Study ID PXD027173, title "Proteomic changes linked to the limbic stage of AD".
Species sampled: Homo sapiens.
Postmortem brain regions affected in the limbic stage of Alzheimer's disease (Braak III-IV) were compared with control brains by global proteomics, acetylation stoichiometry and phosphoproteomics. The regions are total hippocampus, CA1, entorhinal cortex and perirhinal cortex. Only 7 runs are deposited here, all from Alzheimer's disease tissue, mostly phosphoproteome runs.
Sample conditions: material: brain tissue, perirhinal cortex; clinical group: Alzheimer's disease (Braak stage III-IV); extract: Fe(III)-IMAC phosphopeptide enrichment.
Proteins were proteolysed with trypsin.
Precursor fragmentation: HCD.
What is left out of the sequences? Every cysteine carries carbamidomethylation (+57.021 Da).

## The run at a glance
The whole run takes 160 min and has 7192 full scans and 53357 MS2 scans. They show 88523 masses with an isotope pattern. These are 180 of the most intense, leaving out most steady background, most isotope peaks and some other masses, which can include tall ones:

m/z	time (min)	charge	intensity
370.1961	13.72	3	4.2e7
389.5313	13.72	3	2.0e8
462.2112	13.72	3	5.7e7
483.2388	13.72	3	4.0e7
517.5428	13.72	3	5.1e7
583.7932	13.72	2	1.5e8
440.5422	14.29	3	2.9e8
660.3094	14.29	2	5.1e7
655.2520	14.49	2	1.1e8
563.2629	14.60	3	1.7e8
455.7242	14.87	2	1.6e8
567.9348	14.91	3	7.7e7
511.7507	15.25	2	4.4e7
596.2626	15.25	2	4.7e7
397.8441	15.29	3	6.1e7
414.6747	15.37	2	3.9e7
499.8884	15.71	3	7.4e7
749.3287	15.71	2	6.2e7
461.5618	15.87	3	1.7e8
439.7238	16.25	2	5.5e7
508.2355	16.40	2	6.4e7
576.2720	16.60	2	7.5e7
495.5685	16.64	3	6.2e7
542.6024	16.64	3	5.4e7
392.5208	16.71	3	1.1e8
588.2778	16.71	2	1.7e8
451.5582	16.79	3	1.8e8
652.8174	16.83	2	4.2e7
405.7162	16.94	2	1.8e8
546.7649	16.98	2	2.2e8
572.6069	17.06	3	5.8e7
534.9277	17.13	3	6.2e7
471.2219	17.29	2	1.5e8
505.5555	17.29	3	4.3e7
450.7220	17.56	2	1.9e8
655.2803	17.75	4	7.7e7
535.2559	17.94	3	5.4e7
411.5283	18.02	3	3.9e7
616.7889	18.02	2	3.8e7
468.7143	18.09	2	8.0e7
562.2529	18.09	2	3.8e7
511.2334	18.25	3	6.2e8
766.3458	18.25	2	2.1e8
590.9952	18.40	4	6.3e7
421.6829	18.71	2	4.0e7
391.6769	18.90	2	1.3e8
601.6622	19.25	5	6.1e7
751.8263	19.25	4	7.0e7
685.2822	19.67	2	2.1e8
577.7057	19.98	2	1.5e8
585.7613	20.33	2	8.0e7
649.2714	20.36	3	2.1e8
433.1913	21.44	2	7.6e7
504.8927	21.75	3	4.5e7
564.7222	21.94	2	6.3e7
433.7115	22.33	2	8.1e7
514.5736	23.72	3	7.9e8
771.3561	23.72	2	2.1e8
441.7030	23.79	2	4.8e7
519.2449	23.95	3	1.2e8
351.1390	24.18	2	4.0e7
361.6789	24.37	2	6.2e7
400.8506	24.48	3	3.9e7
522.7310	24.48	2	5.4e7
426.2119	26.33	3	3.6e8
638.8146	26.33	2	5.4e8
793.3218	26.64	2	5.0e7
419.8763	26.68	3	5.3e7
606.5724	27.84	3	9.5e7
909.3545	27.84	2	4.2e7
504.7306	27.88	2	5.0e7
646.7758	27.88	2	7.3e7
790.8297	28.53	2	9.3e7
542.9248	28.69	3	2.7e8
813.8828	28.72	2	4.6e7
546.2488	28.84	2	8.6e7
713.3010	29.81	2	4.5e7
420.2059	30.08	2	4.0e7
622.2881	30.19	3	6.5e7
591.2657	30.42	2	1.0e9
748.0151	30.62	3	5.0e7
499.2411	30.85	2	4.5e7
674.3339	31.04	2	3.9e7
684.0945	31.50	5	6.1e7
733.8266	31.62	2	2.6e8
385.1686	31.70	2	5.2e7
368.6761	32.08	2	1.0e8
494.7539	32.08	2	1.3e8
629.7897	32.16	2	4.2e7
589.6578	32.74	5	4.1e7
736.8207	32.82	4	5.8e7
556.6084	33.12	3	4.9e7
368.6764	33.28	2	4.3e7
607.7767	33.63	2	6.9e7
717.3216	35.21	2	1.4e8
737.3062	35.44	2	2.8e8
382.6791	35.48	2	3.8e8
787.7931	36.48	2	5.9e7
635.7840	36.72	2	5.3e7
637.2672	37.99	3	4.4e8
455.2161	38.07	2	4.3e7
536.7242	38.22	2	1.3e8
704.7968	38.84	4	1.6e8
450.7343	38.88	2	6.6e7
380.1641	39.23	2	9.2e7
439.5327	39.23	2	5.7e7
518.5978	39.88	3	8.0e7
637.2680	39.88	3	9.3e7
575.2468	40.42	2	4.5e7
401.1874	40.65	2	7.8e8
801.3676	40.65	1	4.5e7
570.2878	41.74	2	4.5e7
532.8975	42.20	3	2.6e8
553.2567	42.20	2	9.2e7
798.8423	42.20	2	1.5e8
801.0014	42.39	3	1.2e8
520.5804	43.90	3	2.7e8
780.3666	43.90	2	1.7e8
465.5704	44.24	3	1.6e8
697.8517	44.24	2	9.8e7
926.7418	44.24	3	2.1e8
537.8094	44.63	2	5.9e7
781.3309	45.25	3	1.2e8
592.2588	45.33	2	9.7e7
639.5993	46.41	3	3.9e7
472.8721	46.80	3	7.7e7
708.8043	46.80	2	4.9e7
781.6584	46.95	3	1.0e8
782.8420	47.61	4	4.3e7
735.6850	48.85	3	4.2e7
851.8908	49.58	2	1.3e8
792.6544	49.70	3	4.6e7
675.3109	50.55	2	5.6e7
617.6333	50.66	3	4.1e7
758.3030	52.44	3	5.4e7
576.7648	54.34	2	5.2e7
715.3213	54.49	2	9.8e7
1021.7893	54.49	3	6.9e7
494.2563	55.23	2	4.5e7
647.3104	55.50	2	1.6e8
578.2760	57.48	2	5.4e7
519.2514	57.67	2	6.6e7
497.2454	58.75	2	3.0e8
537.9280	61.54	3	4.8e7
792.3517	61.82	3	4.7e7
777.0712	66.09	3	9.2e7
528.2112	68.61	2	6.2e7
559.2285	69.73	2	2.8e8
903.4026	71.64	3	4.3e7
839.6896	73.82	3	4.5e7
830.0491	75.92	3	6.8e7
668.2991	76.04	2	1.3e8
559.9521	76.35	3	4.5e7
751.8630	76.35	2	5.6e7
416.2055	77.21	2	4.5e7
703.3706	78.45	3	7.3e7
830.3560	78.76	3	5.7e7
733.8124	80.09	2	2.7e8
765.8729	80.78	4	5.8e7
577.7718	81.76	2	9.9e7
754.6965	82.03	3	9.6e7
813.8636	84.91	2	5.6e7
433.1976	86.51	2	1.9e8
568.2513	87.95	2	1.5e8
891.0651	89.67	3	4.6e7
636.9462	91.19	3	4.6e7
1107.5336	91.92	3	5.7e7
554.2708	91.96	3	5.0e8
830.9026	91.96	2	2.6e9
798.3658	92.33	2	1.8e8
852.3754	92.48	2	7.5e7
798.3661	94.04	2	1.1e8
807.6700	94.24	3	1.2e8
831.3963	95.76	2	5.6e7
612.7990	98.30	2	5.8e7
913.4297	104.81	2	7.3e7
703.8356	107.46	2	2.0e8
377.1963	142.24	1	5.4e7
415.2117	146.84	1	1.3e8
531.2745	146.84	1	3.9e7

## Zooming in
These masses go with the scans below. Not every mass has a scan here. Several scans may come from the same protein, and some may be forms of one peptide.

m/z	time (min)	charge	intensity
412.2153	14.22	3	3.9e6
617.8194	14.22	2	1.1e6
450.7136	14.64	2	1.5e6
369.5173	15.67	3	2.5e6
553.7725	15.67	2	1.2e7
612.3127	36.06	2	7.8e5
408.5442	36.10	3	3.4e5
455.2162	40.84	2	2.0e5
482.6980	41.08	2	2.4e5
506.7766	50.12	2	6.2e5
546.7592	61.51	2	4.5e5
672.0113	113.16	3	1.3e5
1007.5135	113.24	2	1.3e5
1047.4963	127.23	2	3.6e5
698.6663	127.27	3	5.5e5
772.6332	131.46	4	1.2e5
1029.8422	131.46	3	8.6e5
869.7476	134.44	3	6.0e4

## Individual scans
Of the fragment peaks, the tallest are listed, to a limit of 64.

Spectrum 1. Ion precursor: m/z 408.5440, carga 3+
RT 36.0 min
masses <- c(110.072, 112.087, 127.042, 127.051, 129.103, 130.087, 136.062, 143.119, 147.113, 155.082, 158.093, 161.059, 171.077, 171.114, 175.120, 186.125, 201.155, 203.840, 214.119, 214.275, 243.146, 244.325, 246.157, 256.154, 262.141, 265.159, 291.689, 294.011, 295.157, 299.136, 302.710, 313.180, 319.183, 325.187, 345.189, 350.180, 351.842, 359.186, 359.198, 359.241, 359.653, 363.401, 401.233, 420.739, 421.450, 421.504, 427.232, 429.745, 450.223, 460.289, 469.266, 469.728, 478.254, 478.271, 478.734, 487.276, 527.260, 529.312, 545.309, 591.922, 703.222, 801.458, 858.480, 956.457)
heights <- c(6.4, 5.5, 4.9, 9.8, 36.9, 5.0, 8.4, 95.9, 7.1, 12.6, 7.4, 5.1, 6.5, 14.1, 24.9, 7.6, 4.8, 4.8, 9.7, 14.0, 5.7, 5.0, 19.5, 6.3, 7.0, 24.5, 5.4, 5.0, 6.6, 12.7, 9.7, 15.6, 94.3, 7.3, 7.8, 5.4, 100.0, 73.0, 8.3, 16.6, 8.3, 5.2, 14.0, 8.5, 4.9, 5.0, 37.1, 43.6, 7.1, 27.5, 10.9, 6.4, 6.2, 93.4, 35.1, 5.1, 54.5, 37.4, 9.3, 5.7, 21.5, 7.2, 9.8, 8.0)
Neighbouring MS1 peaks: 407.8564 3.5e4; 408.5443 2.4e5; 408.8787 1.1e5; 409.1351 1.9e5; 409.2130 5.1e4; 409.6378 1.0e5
What each peak is:
- immonium R-NH3, 112.087
- a2, 143.119
- internal PG, 155.082
- y1-NH3, 158.093
- b2, 171.114
- y1, 175.120
- internal GK, 186.125
- y2, 246.157
- y5-H3PO4(2+), 265.159
- internal PGSG, 299.136
- b4, 325.187
- y10(3+), 351.842
- y3, 359.241
- y8-H3PO4(2+), 401.233
- internal PGSGK, 427.232
- y9-H3PO4(2+), 429.745
- y8(2+), 450.223
- y4, 460.289
- y9-H2O(2+), 469.728
- y10-H3PO4(2+), 478.271
- y9(2+), 478.734
- y10(2+), 527.260
- y5-H3PO4, 529.312
- y8-H3PO4, 801.458
- y9-H3PO4, 858.480
- y9, 956.457
Rank 1: GLPGSGKS[Phospho]TLAR - 95%

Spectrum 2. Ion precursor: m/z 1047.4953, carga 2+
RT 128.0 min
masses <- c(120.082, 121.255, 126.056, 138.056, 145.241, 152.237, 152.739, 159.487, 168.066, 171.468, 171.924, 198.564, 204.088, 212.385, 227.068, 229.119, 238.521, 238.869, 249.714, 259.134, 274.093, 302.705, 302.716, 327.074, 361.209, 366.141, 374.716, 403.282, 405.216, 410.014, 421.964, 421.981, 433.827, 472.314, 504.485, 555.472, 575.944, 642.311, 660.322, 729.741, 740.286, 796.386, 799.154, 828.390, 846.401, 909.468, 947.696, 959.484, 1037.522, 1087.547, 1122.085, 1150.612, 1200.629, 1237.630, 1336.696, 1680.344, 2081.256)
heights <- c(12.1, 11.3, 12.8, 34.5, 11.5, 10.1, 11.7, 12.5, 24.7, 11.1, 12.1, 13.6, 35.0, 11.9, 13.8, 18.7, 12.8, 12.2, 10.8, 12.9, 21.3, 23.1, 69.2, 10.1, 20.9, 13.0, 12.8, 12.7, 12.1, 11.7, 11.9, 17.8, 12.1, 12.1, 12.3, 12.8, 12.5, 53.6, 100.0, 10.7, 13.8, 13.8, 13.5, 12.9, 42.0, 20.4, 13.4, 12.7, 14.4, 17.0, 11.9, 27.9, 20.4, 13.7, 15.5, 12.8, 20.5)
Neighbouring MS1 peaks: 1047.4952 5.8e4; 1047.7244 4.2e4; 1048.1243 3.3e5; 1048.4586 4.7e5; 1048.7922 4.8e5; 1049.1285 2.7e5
What each peak is:
- b2, 229.119
- y3, 361.209
- y6-H2O, 642.311
- y6, 660.322
- b7-H3PO4, 796.386
- y7-H2O, 828.390
- y7, 846.401
- b8-H3PO4, 909.468
- y8, 959.484
- b9-H3PO4, 1037.522
- y9, 1087.547
- b10-H3PO4, 1150.612
- y10, 1200.629
- b11-H3PO4, 1336.696
Rank 1: VELS[Phospho]EQQLQLWPSDVDK - 90%

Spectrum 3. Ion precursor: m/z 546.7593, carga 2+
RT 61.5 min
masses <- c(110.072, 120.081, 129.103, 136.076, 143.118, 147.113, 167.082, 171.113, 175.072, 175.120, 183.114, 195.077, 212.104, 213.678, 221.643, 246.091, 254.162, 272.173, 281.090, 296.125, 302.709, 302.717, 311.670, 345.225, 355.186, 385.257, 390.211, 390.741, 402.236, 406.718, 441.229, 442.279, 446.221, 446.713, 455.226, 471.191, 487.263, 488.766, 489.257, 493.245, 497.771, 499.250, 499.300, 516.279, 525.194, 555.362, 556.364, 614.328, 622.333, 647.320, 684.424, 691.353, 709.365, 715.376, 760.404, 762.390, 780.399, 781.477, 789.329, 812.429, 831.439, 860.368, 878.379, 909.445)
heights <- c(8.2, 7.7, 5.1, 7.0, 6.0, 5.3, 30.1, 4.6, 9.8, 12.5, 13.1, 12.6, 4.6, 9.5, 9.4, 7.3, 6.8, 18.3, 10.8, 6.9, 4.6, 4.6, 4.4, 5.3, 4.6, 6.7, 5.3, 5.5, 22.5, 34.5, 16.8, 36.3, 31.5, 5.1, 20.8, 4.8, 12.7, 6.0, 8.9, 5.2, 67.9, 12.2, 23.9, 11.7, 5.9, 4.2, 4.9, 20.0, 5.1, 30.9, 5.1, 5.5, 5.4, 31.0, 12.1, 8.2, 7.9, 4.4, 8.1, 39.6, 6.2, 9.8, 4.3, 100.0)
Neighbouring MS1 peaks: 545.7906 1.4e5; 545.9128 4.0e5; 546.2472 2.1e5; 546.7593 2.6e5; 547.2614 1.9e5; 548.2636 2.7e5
What each peak is:
- y1, 175.120
- b2-H3PO4, 183.114
- y2-H2O, 254.162
- y2, 272.173
- b2, 281.090
- y3, 385.257
- y7(2+), 406.718
- y8-H3PO4(2+), 441.229
- precursor-H3PO4(2+), 497.771
- y4, 499.300
- y5, 614.328
- y6, 715.376
- y7, 812.429
Rank 1: LS[Phospho]PTDNLPR - 99%

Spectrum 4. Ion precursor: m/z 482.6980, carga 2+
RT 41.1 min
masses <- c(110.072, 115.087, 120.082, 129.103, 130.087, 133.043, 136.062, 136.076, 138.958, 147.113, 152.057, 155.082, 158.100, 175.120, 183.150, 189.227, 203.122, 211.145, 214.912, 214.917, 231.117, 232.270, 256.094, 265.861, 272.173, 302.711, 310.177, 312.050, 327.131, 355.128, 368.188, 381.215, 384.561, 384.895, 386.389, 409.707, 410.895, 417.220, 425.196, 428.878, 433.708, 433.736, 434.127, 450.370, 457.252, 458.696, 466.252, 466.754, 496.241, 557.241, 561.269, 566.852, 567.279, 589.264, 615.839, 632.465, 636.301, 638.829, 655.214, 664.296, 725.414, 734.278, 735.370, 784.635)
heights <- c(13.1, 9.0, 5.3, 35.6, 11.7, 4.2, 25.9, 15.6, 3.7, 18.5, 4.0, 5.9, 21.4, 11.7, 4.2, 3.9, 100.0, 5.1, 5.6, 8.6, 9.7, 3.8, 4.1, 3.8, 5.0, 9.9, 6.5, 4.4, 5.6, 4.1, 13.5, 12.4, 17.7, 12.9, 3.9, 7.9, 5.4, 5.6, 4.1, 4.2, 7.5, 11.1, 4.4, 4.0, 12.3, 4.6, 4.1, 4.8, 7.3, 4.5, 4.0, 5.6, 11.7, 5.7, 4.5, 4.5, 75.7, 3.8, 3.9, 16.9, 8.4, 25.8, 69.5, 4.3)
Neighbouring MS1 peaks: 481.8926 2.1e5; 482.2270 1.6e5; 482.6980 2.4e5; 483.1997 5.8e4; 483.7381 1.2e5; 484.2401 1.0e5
What each peak is:
- y1-H2O, 129.103
- y1-NH3, 130.087
- immonium Y, 136.076
- y1, 147.113
- a2, 203.122
- b2, 231.117
- y2, 310.177
- y7-H3PO4(2+), 368.188
- y3, 381.215
- precursor-H3PO4(2+), 433.708
- y4, 496.241
- b6-H3PO4, 557.241
- y5, 567.279
- y6-H3PO4, 636.301
- b6, 655.214
- y6, 734.278
- y7-H3PO4, 735.370
Rank 1: MVS[Phospho]ADAYK - 99%

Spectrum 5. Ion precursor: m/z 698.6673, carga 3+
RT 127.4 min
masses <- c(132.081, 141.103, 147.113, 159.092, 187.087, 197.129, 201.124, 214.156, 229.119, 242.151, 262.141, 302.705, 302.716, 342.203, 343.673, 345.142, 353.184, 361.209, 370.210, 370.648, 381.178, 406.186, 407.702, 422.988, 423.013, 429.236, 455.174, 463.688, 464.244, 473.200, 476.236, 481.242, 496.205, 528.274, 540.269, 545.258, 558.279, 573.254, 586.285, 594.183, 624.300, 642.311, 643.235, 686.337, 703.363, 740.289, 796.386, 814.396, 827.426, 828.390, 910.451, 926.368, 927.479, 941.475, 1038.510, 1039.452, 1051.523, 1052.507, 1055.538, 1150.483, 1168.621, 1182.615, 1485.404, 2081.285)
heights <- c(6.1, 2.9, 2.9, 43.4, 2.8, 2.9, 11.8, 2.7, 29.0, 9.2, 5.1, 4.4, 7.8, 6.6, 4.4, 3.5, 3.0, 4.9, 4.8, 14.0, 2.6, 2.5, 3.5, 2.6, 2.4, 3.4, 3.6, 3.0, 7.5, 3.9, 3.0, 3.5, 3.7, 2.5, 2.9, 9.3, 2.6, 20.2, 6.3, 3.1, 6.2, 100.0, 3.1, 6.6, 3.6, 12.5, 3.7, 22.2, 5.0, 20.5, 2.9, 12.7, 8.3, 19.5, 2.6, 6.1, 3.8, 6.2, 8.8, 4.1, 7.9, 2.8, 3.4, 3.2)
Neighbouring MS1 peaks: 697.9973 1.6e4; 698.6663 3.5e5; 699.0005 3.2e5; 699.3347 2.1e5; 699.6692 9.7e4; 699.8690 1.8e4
What each peak is:
- y1, 147.113
- immonium W, 159.092
- a2, 201.124
- internal QL-CO, 214.156
- b2, 229.119
- internal QL, 242.151
- y2, 262.141
- b3, 342.203
- internal SEQ, 345.142
- y3, 361.209
- internal QQL, 370.210
- y6(2+), 370.648
- b4, 429.236
- y7-NH3(2+), 455.174
- y7(2+), 463.688
- internal SEQQ, 473.200
- y4, 476.236
- b5-H2O, 540.269
- y5-H3PO4, 545.258
- b5, 558.279
- internal PS[Phospho]DVD, 594.183
- y6-H3PO4, 642.311
- y5, 643.235
- b6, 686.337
- y6, 740.289
- b7-H2O, 796.386
- b7, 814.396
- y7-H3PO4, 828.390
- b8-NH3, 910.451
- y7, 926.368
- b8, 927.479
- y8-H3PO4, 941.475
- b9-NH3, 1038.510
- y8, 1039.452
- b9, 1055.538
- y9-NH3, 1150.483
- b10, 1168.621
- y10-H3PO4, 1182.615
Rank 1: VELSEQQLQLWPS[Phospho]DVDK - 99%

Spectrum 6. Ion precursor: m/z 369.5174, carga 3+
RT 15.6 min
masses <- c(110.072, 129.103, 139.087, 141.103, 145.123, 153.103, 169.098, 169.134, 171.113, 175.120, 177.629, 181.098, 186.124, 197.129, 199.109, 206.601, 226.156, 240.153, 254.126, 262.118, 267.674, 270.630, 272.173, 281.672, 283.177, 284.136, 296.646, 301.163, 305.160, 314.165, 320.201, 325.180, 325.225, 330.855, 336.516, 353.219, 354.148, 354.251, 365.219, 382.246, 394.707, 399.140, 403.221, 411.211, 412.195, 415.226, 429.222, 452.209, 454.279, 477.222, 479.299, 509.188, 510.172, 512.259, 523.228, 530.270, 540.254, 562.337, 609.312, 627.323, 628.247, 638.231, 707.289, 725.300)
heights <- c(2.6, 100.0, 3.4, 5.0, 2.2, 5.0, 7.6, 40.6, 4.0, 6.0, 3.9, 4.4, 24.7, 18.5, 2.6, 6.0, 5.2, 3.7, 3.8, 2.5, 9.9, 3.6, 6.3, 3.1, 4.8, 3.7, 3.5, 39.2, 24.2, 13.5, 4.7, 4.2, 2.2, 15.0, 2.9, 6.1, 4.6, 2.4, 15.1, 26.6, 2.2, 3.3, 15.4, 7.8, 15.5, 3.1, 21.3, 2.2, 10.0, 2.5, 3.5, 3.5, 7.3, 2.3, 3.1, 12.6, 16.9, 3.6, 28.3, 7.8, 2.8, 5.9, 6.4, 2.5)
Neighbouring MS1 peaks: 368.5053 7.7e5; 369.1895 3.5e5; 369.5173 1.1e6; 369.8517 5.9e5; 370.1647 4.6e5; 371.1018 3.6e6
What each peak is:
- b2-NH3, 169.098
- y1, 175.120
- b2, 186.124
- b5(2+), 240.153
- b6-H2O(2+), 281.672
- b3, 283.177
- y3-H3PO4, 301.163
- y6-H3PO4(2+), 314.165
- internal KPV, 325.225
- y6-H2O(2+), 354.148
- a4, 354.251
- b4-NH3, 365.219
- b4, 382.246
- y3, 399.140
- y4-H3PO4, 429.222
- y8-H2O(2+), 452.209
- b5, 479.299
- y4-H2O, 509.188
- y4-NH3, 510.172
- y5-H3PO4, 530.270
- b6-H2O, 562.337
- y6-H3PO4, 627.323
- y5, 628.247
- y6-H2O, 707.289
- y6, 725.300
Rank 1: GKPVPTQGS[Phospho]R - 99%

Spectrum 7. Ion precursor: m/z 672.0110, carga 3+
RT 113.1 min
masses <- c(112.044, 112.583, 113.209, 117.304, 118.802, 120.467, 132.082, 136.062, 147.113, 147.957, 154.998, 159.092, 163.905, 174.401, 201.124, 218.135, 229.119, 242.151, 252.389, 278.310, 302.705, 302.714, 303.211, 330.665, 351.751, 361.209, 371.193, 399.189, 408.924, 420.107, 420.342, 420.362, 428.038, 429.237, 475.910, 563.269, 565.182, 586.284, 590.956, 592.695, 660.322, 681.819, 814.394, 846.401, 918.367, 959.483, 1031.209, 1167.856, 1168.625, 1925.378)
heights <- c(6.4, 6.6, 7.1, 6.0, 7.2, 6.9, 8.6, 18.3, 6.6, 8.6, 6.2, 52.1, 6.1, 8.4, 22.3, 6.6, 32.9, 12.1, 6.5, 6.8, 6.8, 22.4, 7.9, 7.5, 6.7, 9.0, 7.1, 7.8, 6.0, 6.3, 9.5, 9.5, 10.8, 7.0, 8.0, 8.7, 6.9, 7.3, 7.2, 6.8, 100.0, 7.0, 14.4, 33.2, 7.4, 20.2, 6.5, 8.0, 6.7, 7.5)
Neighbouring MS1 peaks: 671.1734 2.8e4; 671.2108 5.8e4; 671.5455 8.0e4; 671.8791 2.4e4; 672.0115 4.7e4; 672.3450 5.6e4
Against scan 2, the neutral mass is about 79.96 Da lighter. The peaks in common include that scan's b2, y3, y6, y7 and y8.
What each peak is:
- y1, 147.113
- immonium W, 159.092
- a2, 201.124
- b2, 229.119
- internal QL, 242.151
- y6(2+), 330.665
- y3, 361.209
- internal PSDV, 399.189
- b4, 429.237
- y5, 563.269
- y6, 660.322
- b7, 814.394
- y7, 846.401
- y8, 959.483
- b10, 1168.625
Rank 1: VELSEQQLQLWPSDVDK - 99%

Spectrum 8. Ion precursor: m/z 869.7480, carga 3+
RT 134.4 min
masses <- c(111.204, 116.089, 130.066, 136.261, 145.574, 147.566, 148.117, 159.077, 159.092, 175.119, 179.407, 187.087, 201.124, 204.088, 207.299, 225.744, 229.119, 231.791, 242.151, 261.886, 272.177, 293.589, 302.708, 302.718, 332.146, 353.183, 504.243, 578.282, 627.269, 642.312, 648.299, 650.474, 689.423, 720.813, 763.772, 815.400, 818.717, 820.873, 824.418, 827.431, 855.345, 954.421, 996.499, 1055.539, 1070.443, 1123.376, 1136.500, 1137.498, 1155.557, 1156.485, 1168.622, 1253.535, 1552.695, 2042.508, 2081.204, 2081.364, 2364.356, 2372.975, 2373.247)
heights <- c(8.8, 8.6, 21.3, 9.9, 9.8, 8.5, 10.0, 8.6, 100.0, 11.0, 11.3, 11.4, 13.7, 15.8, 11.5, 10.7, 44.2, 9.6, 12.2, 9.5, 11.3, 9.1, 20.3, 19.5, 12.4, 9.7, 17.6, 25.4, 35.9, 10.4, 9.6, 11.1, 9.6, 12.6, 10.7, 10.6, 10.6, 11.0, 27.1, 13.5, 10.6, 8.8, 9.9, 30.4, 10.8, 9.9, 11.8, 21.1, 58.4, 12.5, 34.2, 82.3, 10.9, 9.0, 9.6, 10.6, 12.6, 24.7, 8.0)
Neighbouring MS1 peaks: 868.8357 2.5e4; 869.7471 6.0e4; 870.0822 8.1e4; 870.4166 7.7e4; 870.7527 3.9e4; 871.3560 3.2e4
Compared with scan 5, this peptide measures about 513.24 Da heavier. Recurring here: scan 5's b2, b9 and b10. Shifted by that mass, divided by the ion's charge: that scan's y5 to 1156.485 (y10 here), y6 to 1253.535 (y11 here), y6(2+) to 627.269 (y11(2+) here), y8 to 1552.695 (y13 here).
What each peak is:
- immonium W, 159.092
- a2, 201.124
- b2, 229.119
- internal QL, 242.151
- y3, 332.146
- y11-H3PO4(2+), 578.282
- y11(2+), 627.269
- internal PSDVDK, 642.312
- y7, 855.345
- y8, 954.421
- b9, 1055.539
- y11-H3PO4, 1155.557
- y10, 1156.485
- b10, 1168.622
- y11, 1253.535
- y13, 1552.695
Rank 1: VELSEQQLQLWPSDVDKLS[Phospho]PTD - 90%

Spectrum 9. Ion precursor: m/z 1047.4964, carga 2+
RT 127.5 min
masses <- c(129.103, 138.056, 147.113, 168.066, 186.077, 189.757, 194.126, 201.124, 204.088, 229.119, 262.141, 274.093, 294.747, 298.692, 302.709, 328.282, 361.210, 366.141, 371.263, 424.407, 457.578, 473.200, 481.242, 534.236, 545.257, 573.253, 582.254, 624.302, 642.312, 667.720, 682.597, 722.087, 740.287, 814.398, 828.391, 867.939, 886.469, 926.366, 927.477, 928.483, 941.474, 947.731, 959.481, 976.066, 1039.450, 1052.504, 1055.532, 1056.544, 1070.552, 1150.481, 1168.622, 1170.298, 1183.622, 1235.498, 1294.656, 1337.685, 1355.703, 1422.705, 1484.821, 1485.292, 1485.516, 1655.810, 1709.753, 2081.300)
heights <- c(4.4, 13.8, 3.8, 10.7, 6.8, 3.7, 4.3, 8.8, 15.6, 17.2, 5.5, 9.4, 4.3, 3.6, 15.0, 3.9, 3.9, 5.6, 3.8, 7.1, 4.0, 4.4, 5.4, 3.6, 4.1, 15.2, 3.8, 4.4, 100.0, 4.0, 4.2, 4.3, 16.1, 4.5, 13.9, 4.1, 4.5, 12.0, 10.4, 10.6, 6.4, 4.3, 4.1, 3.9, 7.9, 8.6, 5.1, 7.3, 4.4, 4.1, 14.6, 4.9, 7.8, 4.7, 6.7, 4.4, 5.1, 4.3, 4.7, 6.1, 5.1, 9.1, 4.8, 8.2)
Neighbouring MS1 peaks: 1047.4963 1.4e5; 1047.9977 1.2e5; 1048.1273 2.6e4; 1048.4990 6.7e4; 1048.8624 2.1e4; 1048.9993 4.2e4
The same neutral mass as scan 5, at another charge and at about the same time. The peaks in common include scan 5's b9, b10, y1, y2, y3, y6, y7 and y8.
What each peak is:
- y1-H2O, 129.103
- y1, 147.113
- a2, 201.124
- b2, 229.119
- y2, 262.141
- y3, 361.210
- internal SEQQ, 473.200
- y5-H3PO4, 545.257
- y6-H3PO4, 642.312
- y6, 740.287
- b7, 814.398
- y7-H3PO4, 828.391
- y7, 926.366
- b8, 927.477
- b8 13C, 928.483
- y8-H3PO4, 941.474
- y8, 1039.450
- b9, 1055.532
- y9-NH3, 1150.481
- b10, 1168.622
- b11-NH3, 1337.685
Rank 1: VELSEQQLQLWPS[Phospho]DVDK - 99%

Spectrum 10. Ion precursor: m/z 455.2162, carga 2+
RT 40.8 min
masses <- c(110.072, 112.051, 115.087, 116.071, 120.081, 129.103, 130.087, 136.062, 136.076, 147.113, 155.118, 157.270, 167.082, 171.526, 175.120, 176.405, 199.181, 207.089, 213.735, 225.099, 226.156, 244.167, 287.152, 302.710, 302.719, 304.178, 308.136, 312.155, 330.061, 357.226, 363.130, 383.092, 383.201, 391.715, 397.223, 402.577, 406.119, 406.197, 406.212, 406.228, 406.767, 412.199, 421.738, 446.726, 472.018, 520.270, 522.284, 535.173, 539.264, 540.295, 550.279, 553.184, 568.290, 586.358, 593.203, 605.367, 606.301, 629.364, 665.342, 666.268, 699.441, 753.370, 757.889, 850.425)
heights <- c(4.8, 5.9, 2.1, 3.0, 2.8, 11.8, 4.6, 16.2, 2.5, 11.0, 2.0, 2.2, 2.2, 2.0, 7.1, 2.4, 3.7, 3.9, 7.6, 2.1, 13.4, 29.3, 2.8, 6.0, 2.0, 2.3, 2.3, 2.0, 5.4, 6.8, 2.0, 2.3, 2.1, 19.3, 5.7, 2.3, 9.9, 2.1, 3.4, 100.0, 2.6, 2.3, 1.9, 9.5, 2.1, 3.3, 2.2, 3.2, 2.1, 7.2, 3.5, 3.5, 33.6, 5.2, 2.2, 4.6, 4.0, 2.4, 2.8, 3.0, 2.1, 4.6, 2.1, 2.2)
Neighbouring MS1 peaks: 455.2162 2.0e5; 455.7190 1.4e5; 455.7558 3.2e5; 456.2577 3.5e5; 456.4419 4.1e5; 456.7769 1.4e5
What each peak is:
- immonium H, 110.072
- immonium F, 120.081
- y1-H2O, 129.103
- y1-NH3, 130.087
- y1, 147.113
- b2-H3PO4, 207.089
- y2-H2O, 226.156
- y2, 244.167
- b3-H3PO4, 308.136
- precursor-H3PO4(2+), 406.228
- b4-H2O, 535.173
- b4, 553.184
- b5-H3PO4, 568.290
- y5, 605.367
- b6-H3PO4, 665.342
- b5, 666.268
Rank 1: S[Phospho]HTFLPK - 98%

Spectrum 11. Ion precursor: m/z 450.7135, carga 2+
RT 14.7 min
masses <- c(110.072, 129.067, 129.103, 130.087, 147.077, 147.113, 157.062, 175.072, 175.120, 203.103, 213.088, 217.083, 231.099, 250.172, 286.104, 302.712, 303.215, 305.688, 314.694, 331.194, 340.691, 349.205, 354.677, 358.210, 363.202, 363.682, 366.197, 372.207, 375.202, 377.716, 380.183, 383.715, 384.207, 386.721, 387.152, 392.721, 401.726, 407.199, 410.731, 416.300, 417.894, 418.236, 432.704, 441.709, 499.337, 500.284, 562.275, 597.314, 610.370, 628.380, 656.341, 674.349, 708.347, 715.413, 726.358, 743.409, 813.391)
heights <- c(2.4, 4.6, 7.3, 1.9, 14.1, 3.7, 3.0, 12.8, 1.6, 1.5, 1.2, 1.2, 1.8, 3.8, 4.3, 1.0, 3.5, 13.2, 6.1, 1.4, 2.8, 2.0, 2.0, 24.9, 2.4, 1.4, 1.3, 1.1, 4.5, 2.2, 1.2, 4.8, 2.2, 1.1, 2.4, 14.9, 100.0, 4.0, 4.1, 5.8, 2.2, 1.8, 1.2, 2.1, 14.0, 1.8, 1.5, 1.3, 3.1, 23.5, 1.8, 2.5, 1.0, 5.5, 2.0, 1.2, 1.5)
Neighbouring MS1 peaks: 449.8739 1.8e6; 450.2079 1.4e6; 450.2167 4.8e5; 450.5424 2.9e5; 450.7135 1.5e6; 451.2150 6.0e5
What each peak is:
- y1-H2O, 129.103
- y1-NH3, 130.087
- a2, 147.077
- y1, 147.113
- b2-H2O, 157.062
- b2, 175.072
- internal SE, 217.083
- y4-H3PO4(2+), 250.172
- b3-H2O, 286.104
- y2, 303.215
- y5-H3PO4(2+), 314.694
- y5-H2O(2+), 354.677
- y6-H3PO4(2+), 358.210
- y5(2+), 363.682
- b4-H3PO4, 387.152
- precursor-H3PO4(2+), 401.726
- y6(2+), 407.199
- y3, 416.300
- precursor-H2O(2+), 441.709
- y4-H3PO4, 499.337
- y4, 597.314
- y5-H3PO4, 628.380
- b6-H3PO4, 656.341
- y5-H2O, 708.347
- y6-H3PO4, 715.413
- y5, 726.358
- y6, 813.391
Rank 1: SSET[Phospho]LRK - 99%

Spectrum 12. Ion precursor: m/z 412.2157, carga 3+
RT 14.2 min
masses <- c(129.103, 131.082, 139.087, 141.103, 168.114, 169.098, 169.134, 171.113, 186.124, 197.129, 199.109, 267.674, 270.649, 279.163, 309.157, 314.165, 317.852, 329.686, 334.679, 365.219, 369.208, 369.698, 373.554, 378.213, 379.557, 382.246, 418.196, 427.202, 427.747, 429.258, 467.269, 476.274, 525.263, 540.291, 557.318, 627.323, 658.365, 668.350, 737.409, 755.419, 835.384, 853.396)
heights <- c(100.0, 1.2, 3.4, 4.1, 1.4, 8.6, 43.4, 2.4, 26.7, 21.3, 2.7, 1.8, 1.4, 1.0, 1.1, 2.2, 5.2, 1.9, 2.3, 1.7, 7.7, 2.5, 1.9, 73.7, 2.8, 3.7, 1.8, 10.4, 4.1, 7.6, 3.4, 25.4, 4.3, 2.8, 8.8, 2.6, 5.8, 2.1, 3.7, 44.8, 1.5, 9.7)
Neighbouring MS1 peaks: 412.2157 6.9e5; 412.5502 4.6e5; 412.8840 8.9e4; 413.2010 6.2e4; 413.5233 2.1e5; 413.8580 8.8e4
Compared with scan 6, the neutral mass is about 128.09 Da heavier. Shared peaks include that scan's b2 and b4. Moved by the same mass: that scan's y6 to 853.396 (y7 here).
What each peak is:
- y1-H2O, 129.103
- b2-H2O, 168.114
- b2-NH3, 169.098
- internal PV-CO, 169.134
- internal PT-CO, 171.113
- b2, 186.124
- internal PV, 197.129
- internal PT, 199.109
- y5-H3PO4(2+), 279.163
- y6-H3PO4(2+), 329.686
- b4-NH3, 365.219
- y7-H3PO4(2+), 378.213
- precursor-H3PO4(3+), 379.557
- b4, 382.246
- y7-H2O(2+), 418.196
- y7(2+), 427.202
- y8-H3PO4(2+), 427.747
- y4-H3PO4, 429.258
- y9-H3PO4(2+), 476.274
- y9(2+), 525.263
- y5-H3PO4, 557.318
- y6-H3PO4, 658.365
- y7-H3PO4, 755.419
- y7-H2O, 835.384
- y7, 853.396
Rank 1: GKPVPTQGS[Phospho]RK - 98%

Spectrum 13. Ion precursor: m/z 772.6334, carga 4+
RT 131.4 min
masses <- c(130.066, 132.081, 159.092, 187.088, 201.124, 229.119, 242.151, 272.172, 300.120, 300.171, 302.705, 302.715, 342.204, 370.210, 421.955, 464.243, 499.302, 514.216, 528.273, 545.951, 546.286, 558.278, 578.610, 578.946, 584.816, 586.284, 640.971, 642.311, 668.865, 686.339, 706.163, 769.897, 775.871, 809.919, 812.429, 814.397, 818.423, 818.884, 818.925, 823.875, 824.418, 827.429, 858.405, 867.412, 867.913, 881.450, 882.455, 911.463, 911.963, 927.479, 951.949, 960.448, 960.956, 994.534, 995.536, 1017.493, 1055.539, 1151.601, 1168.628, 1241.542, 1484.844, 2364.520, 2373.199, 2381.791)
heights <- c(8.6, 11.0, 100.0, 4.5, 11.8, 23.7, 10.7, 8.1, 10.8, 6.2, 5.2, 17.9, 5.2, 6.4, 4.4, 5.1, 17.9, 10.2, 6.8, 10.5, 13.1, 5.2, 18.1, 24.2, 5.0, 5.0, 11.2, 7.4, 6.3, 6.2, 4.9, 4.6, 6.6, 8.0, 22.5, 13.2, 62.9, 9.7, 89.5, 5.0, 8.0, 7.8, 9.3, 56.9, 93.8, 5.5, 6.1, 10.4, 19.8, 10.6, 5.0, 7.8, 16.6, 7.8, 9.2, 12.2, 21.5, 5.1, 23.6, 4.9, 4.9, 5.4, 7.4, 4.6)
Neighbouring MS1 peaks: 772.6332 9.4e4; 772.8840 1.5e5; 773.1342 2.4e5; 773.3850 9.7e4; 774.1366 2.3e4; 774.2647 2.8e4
Relative to scan 8, the neutral mass is about 480.28 Da heavier. The peaks in common include that scan's b2, b9 and b10. Shifted by that mass, divided by the ion's charge: scan 8's y3 to 812.429 (y7 here), y11(2+) to 867.412 (y15(2+) here).
What each peak is:
- immonium W, 159.092
- a2, 201.124
- b2, 229.119
- internal QL, 242.151
- y2, 272.172
- internal PSD, 300.120
- internal LW, 300.171
- b3, 342.204
- internal QQL, 370.210
- y4, 499.302
- internal PSDVD, 514.216
- b5, 558.278
- y15(3+), 578.610
- y15(3+) 13C, 578.946
- internal PSDVDK, 642.311
- y12-H3PO4(2+), 668.865
- b6, 686.339
- y14-H3PO4(2+), 769.897
- y7, 812.429
- b7, 814.397
- y15-H3PO4(2+), 818.423
- y14(2+), 818.884
- y15-H3PO4(2+) 13C, 818.925
- y15-H2O(2+), 858.405
- y15(2+), 867.412
- y15(2+) 13C, 867.913
- y8-H3PO4, 881.450
- y8-H3PO4 13C, 882.455
- y16-H3PO4(2+), 911.463
- y16-H3PO4(2+) 13C, 911.963
- b8, 927.479
- y16(2+), 960.448
- y16(2+) 13C, 960.956
- y9-H3PO4, 994.534
- y9-H3PO4 13C, 995.536
- b9, 1055.539
- b10-NH3, 1151.601
- b10, 1168.628
Rank 1: VELSEQQLQLWPSDVDKLS[Phospho]PTDNLPR - 98%

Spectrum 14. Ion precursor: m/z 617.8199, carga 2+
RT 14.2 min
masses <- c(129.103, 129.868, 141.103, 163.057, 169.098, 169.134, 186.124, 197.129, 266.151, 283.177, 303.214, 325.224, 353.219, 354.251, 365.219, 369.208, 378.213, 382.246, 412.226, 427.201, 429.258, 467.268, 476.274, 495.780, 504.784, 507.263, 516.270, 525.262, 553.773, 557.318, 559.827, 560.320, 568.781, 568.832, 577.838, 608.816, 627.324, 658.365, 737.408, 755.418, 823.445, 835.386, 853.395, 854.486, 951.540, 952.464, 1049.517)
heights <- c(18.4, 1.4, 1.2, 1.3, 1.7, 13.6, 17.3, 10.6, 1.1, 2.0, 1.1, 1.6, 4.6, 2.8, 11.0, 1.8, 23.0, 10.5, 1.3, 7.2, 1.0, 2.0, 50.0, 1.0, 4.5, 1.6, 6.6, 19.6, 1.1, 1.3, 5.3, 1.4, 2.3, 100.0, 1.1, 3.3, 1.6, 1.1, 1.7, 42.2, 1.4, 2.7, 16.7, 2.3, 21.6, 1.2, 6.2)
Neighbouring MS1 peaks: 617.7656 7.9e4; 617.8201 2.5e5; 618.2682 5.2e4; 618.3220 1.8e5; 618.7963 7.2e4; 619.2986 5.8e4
The same neutral mass as scan 12, at another charge and at about the same time. Recurring here: scan 12's b2, b4, y7, y7(2+) and y9(2+).
What each peak is:
- y1-H2O, 129.103
- b2-NH3, 169.098
- internal PV-CO, 169.134
- b2, 186.124
- internal PV, 197.129
- b3-NH3, 266.151
- b3, 283.177
- y2, 303.214
- internal KPV, 325.224
- a4, 354.251
- b4-NH3, 365.219
- y7-H3PO4(2+), 378.213
- b4, 382.246
- y7(2+), 427.201
- y4-H3PO4, 429.258
- y9-H3PO4(2+), 476.274
- b10-H3PO4(2+), 495.780
- y9(2+), 525.262
- y5-H3PO4, 557.318
- precursor-H3PO4(2+), 568.832
- precursor-H2O(2+), 608.816
- y6-H3PO4, 658.365
- y7-H3PO4, 755.418
- y7-H2O, 835.386
- y7, 853.395
- y8-H3PO4, 854.486
- y9-H3PO4, 951.540
- y8, 952.464
- y9, 1049.517
Rank 1: GKPVPTQGS[Phospho]RK - 95%

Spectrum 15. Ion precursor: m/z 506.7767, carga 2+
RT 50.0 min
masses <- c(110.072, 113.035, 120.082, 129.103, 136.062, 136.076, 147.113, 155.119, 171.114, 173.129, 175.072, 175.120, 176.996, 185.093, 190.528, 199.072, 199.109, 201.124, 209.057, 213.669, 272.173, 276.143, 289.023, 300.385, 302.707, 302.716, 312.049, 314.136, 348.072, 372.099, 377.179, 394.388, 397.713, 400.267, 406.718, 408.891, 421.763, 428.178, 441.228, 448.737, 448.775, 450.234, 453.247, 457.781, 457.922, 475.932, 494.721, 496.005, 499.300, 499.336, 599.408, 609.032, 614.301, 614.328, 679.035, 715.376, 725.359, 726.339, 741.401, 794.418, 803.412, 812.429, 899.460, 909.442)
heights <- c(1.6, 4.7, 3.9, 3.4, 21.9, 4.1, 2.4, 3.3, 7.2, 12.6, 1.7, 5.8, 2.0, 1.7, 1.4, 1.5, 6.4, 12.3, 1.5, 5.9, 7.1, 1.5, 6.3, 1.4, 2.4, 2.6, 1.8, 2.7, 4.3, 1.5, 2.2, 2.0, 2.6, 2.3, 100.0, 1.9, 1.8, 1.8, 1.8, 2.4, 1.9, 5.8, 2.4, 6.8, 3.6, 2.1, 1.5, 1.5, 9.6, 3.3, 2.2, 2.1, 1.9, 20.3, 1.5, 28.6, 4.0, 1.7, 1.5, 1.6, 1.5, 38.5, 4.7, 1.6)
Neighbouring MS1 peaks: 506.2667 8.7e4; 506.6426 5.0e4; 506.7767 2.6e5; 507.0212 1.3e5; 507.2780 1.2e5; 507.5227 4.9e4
Against scan 3, this peptide measures about 79.97 Da lighter. Shared peaks include scan 3's y1, y2, y4, y5, y6, y7 and y7(2+). Shifted by that mass: scan 3's b2 to 201.124.
What each peak is:
- internal PT-CO, 171.114
- a2, 173.129
- y1, 175.120
- internal SP, 185.093
- internal PT, 199.109
- b2, 201.124
- y2, 272.173
- internal PTD, 314.136
- y7-H2O(2+), 397.713
- y7(2+), 406.718
- internal PTDN, 428.178
- y8-H2O(2+), 441.228
- y8(2+), 450.234
- y4, 499.300
- y5, 614.328
- y6, 715.376
- y7-H2O, 794.418
- y7, 812.429
- y8, 899.460
Rank 1: LSPTDNLPR - 99%

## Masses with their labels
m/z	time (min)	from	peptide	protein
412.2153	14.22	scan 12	GKPVPTQGS[Phospho]RK	CNP
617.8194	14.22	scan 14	GKPVPTQGS[Phospho]RK	CNP
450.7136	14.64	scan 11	SSET[Phospho]LRK	CNP
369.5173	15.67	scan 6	GKPVPTQGS[Phospho]R	CNP
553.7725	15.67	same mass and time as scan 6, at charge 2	GKPVPTQGS[Phospho]R	CNP
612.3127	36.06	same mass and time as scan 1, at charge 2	GLPGSGKS[Phospho]TLAR	CNP
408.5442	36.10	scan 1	GLPGSGKS[Phospho]TLAR	CNP
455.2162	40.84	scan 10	S[Phospho]HTFLPK	CNP
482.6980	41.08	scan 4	MVS[Phospho]ADAYK	CNP
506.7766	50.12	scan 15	LSPTDNLPR	CNP
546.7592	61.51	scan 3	LS[Phospho]PTDNLPR	CNP
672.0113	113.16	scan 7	VELSEQQLQLWPSDVDK	CNP
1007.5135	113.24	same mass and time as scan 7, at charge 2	VELSEQQLQLWPSDVDK	CNP
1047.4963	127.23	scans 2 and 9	VELSEQQLQLWPS[Phospho]DVDK	CNP
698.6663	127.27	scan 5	VELSEQQLQLWPS[Phospho]DVDK	CNP
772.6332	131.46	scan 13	VELSEQQLQLWPSDVDKLS[Phospho]PTDNLPR	CNP
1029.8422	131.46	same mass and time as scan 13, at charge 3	VELSEQQLQLWPSDVDKLS[Phospho]PTDNLPR	CNP
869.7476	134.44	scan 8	VELSEQQLQLWPSDVDKLS[Phospho]PTD	CNP

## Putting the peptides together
- Scans 1, 2, 3, 4, 5, 6, 7, 8, 9, 10, 11, 12, 13, 14 and 15: 10 peptides of 2',3'-cyclic-nucleotide 3'-phosphodiesterase (CNP, P09543). These scans cover residues 9-15, 57-68, 80-87, 198-204, 300-325 and 401-411 of its 421 residues.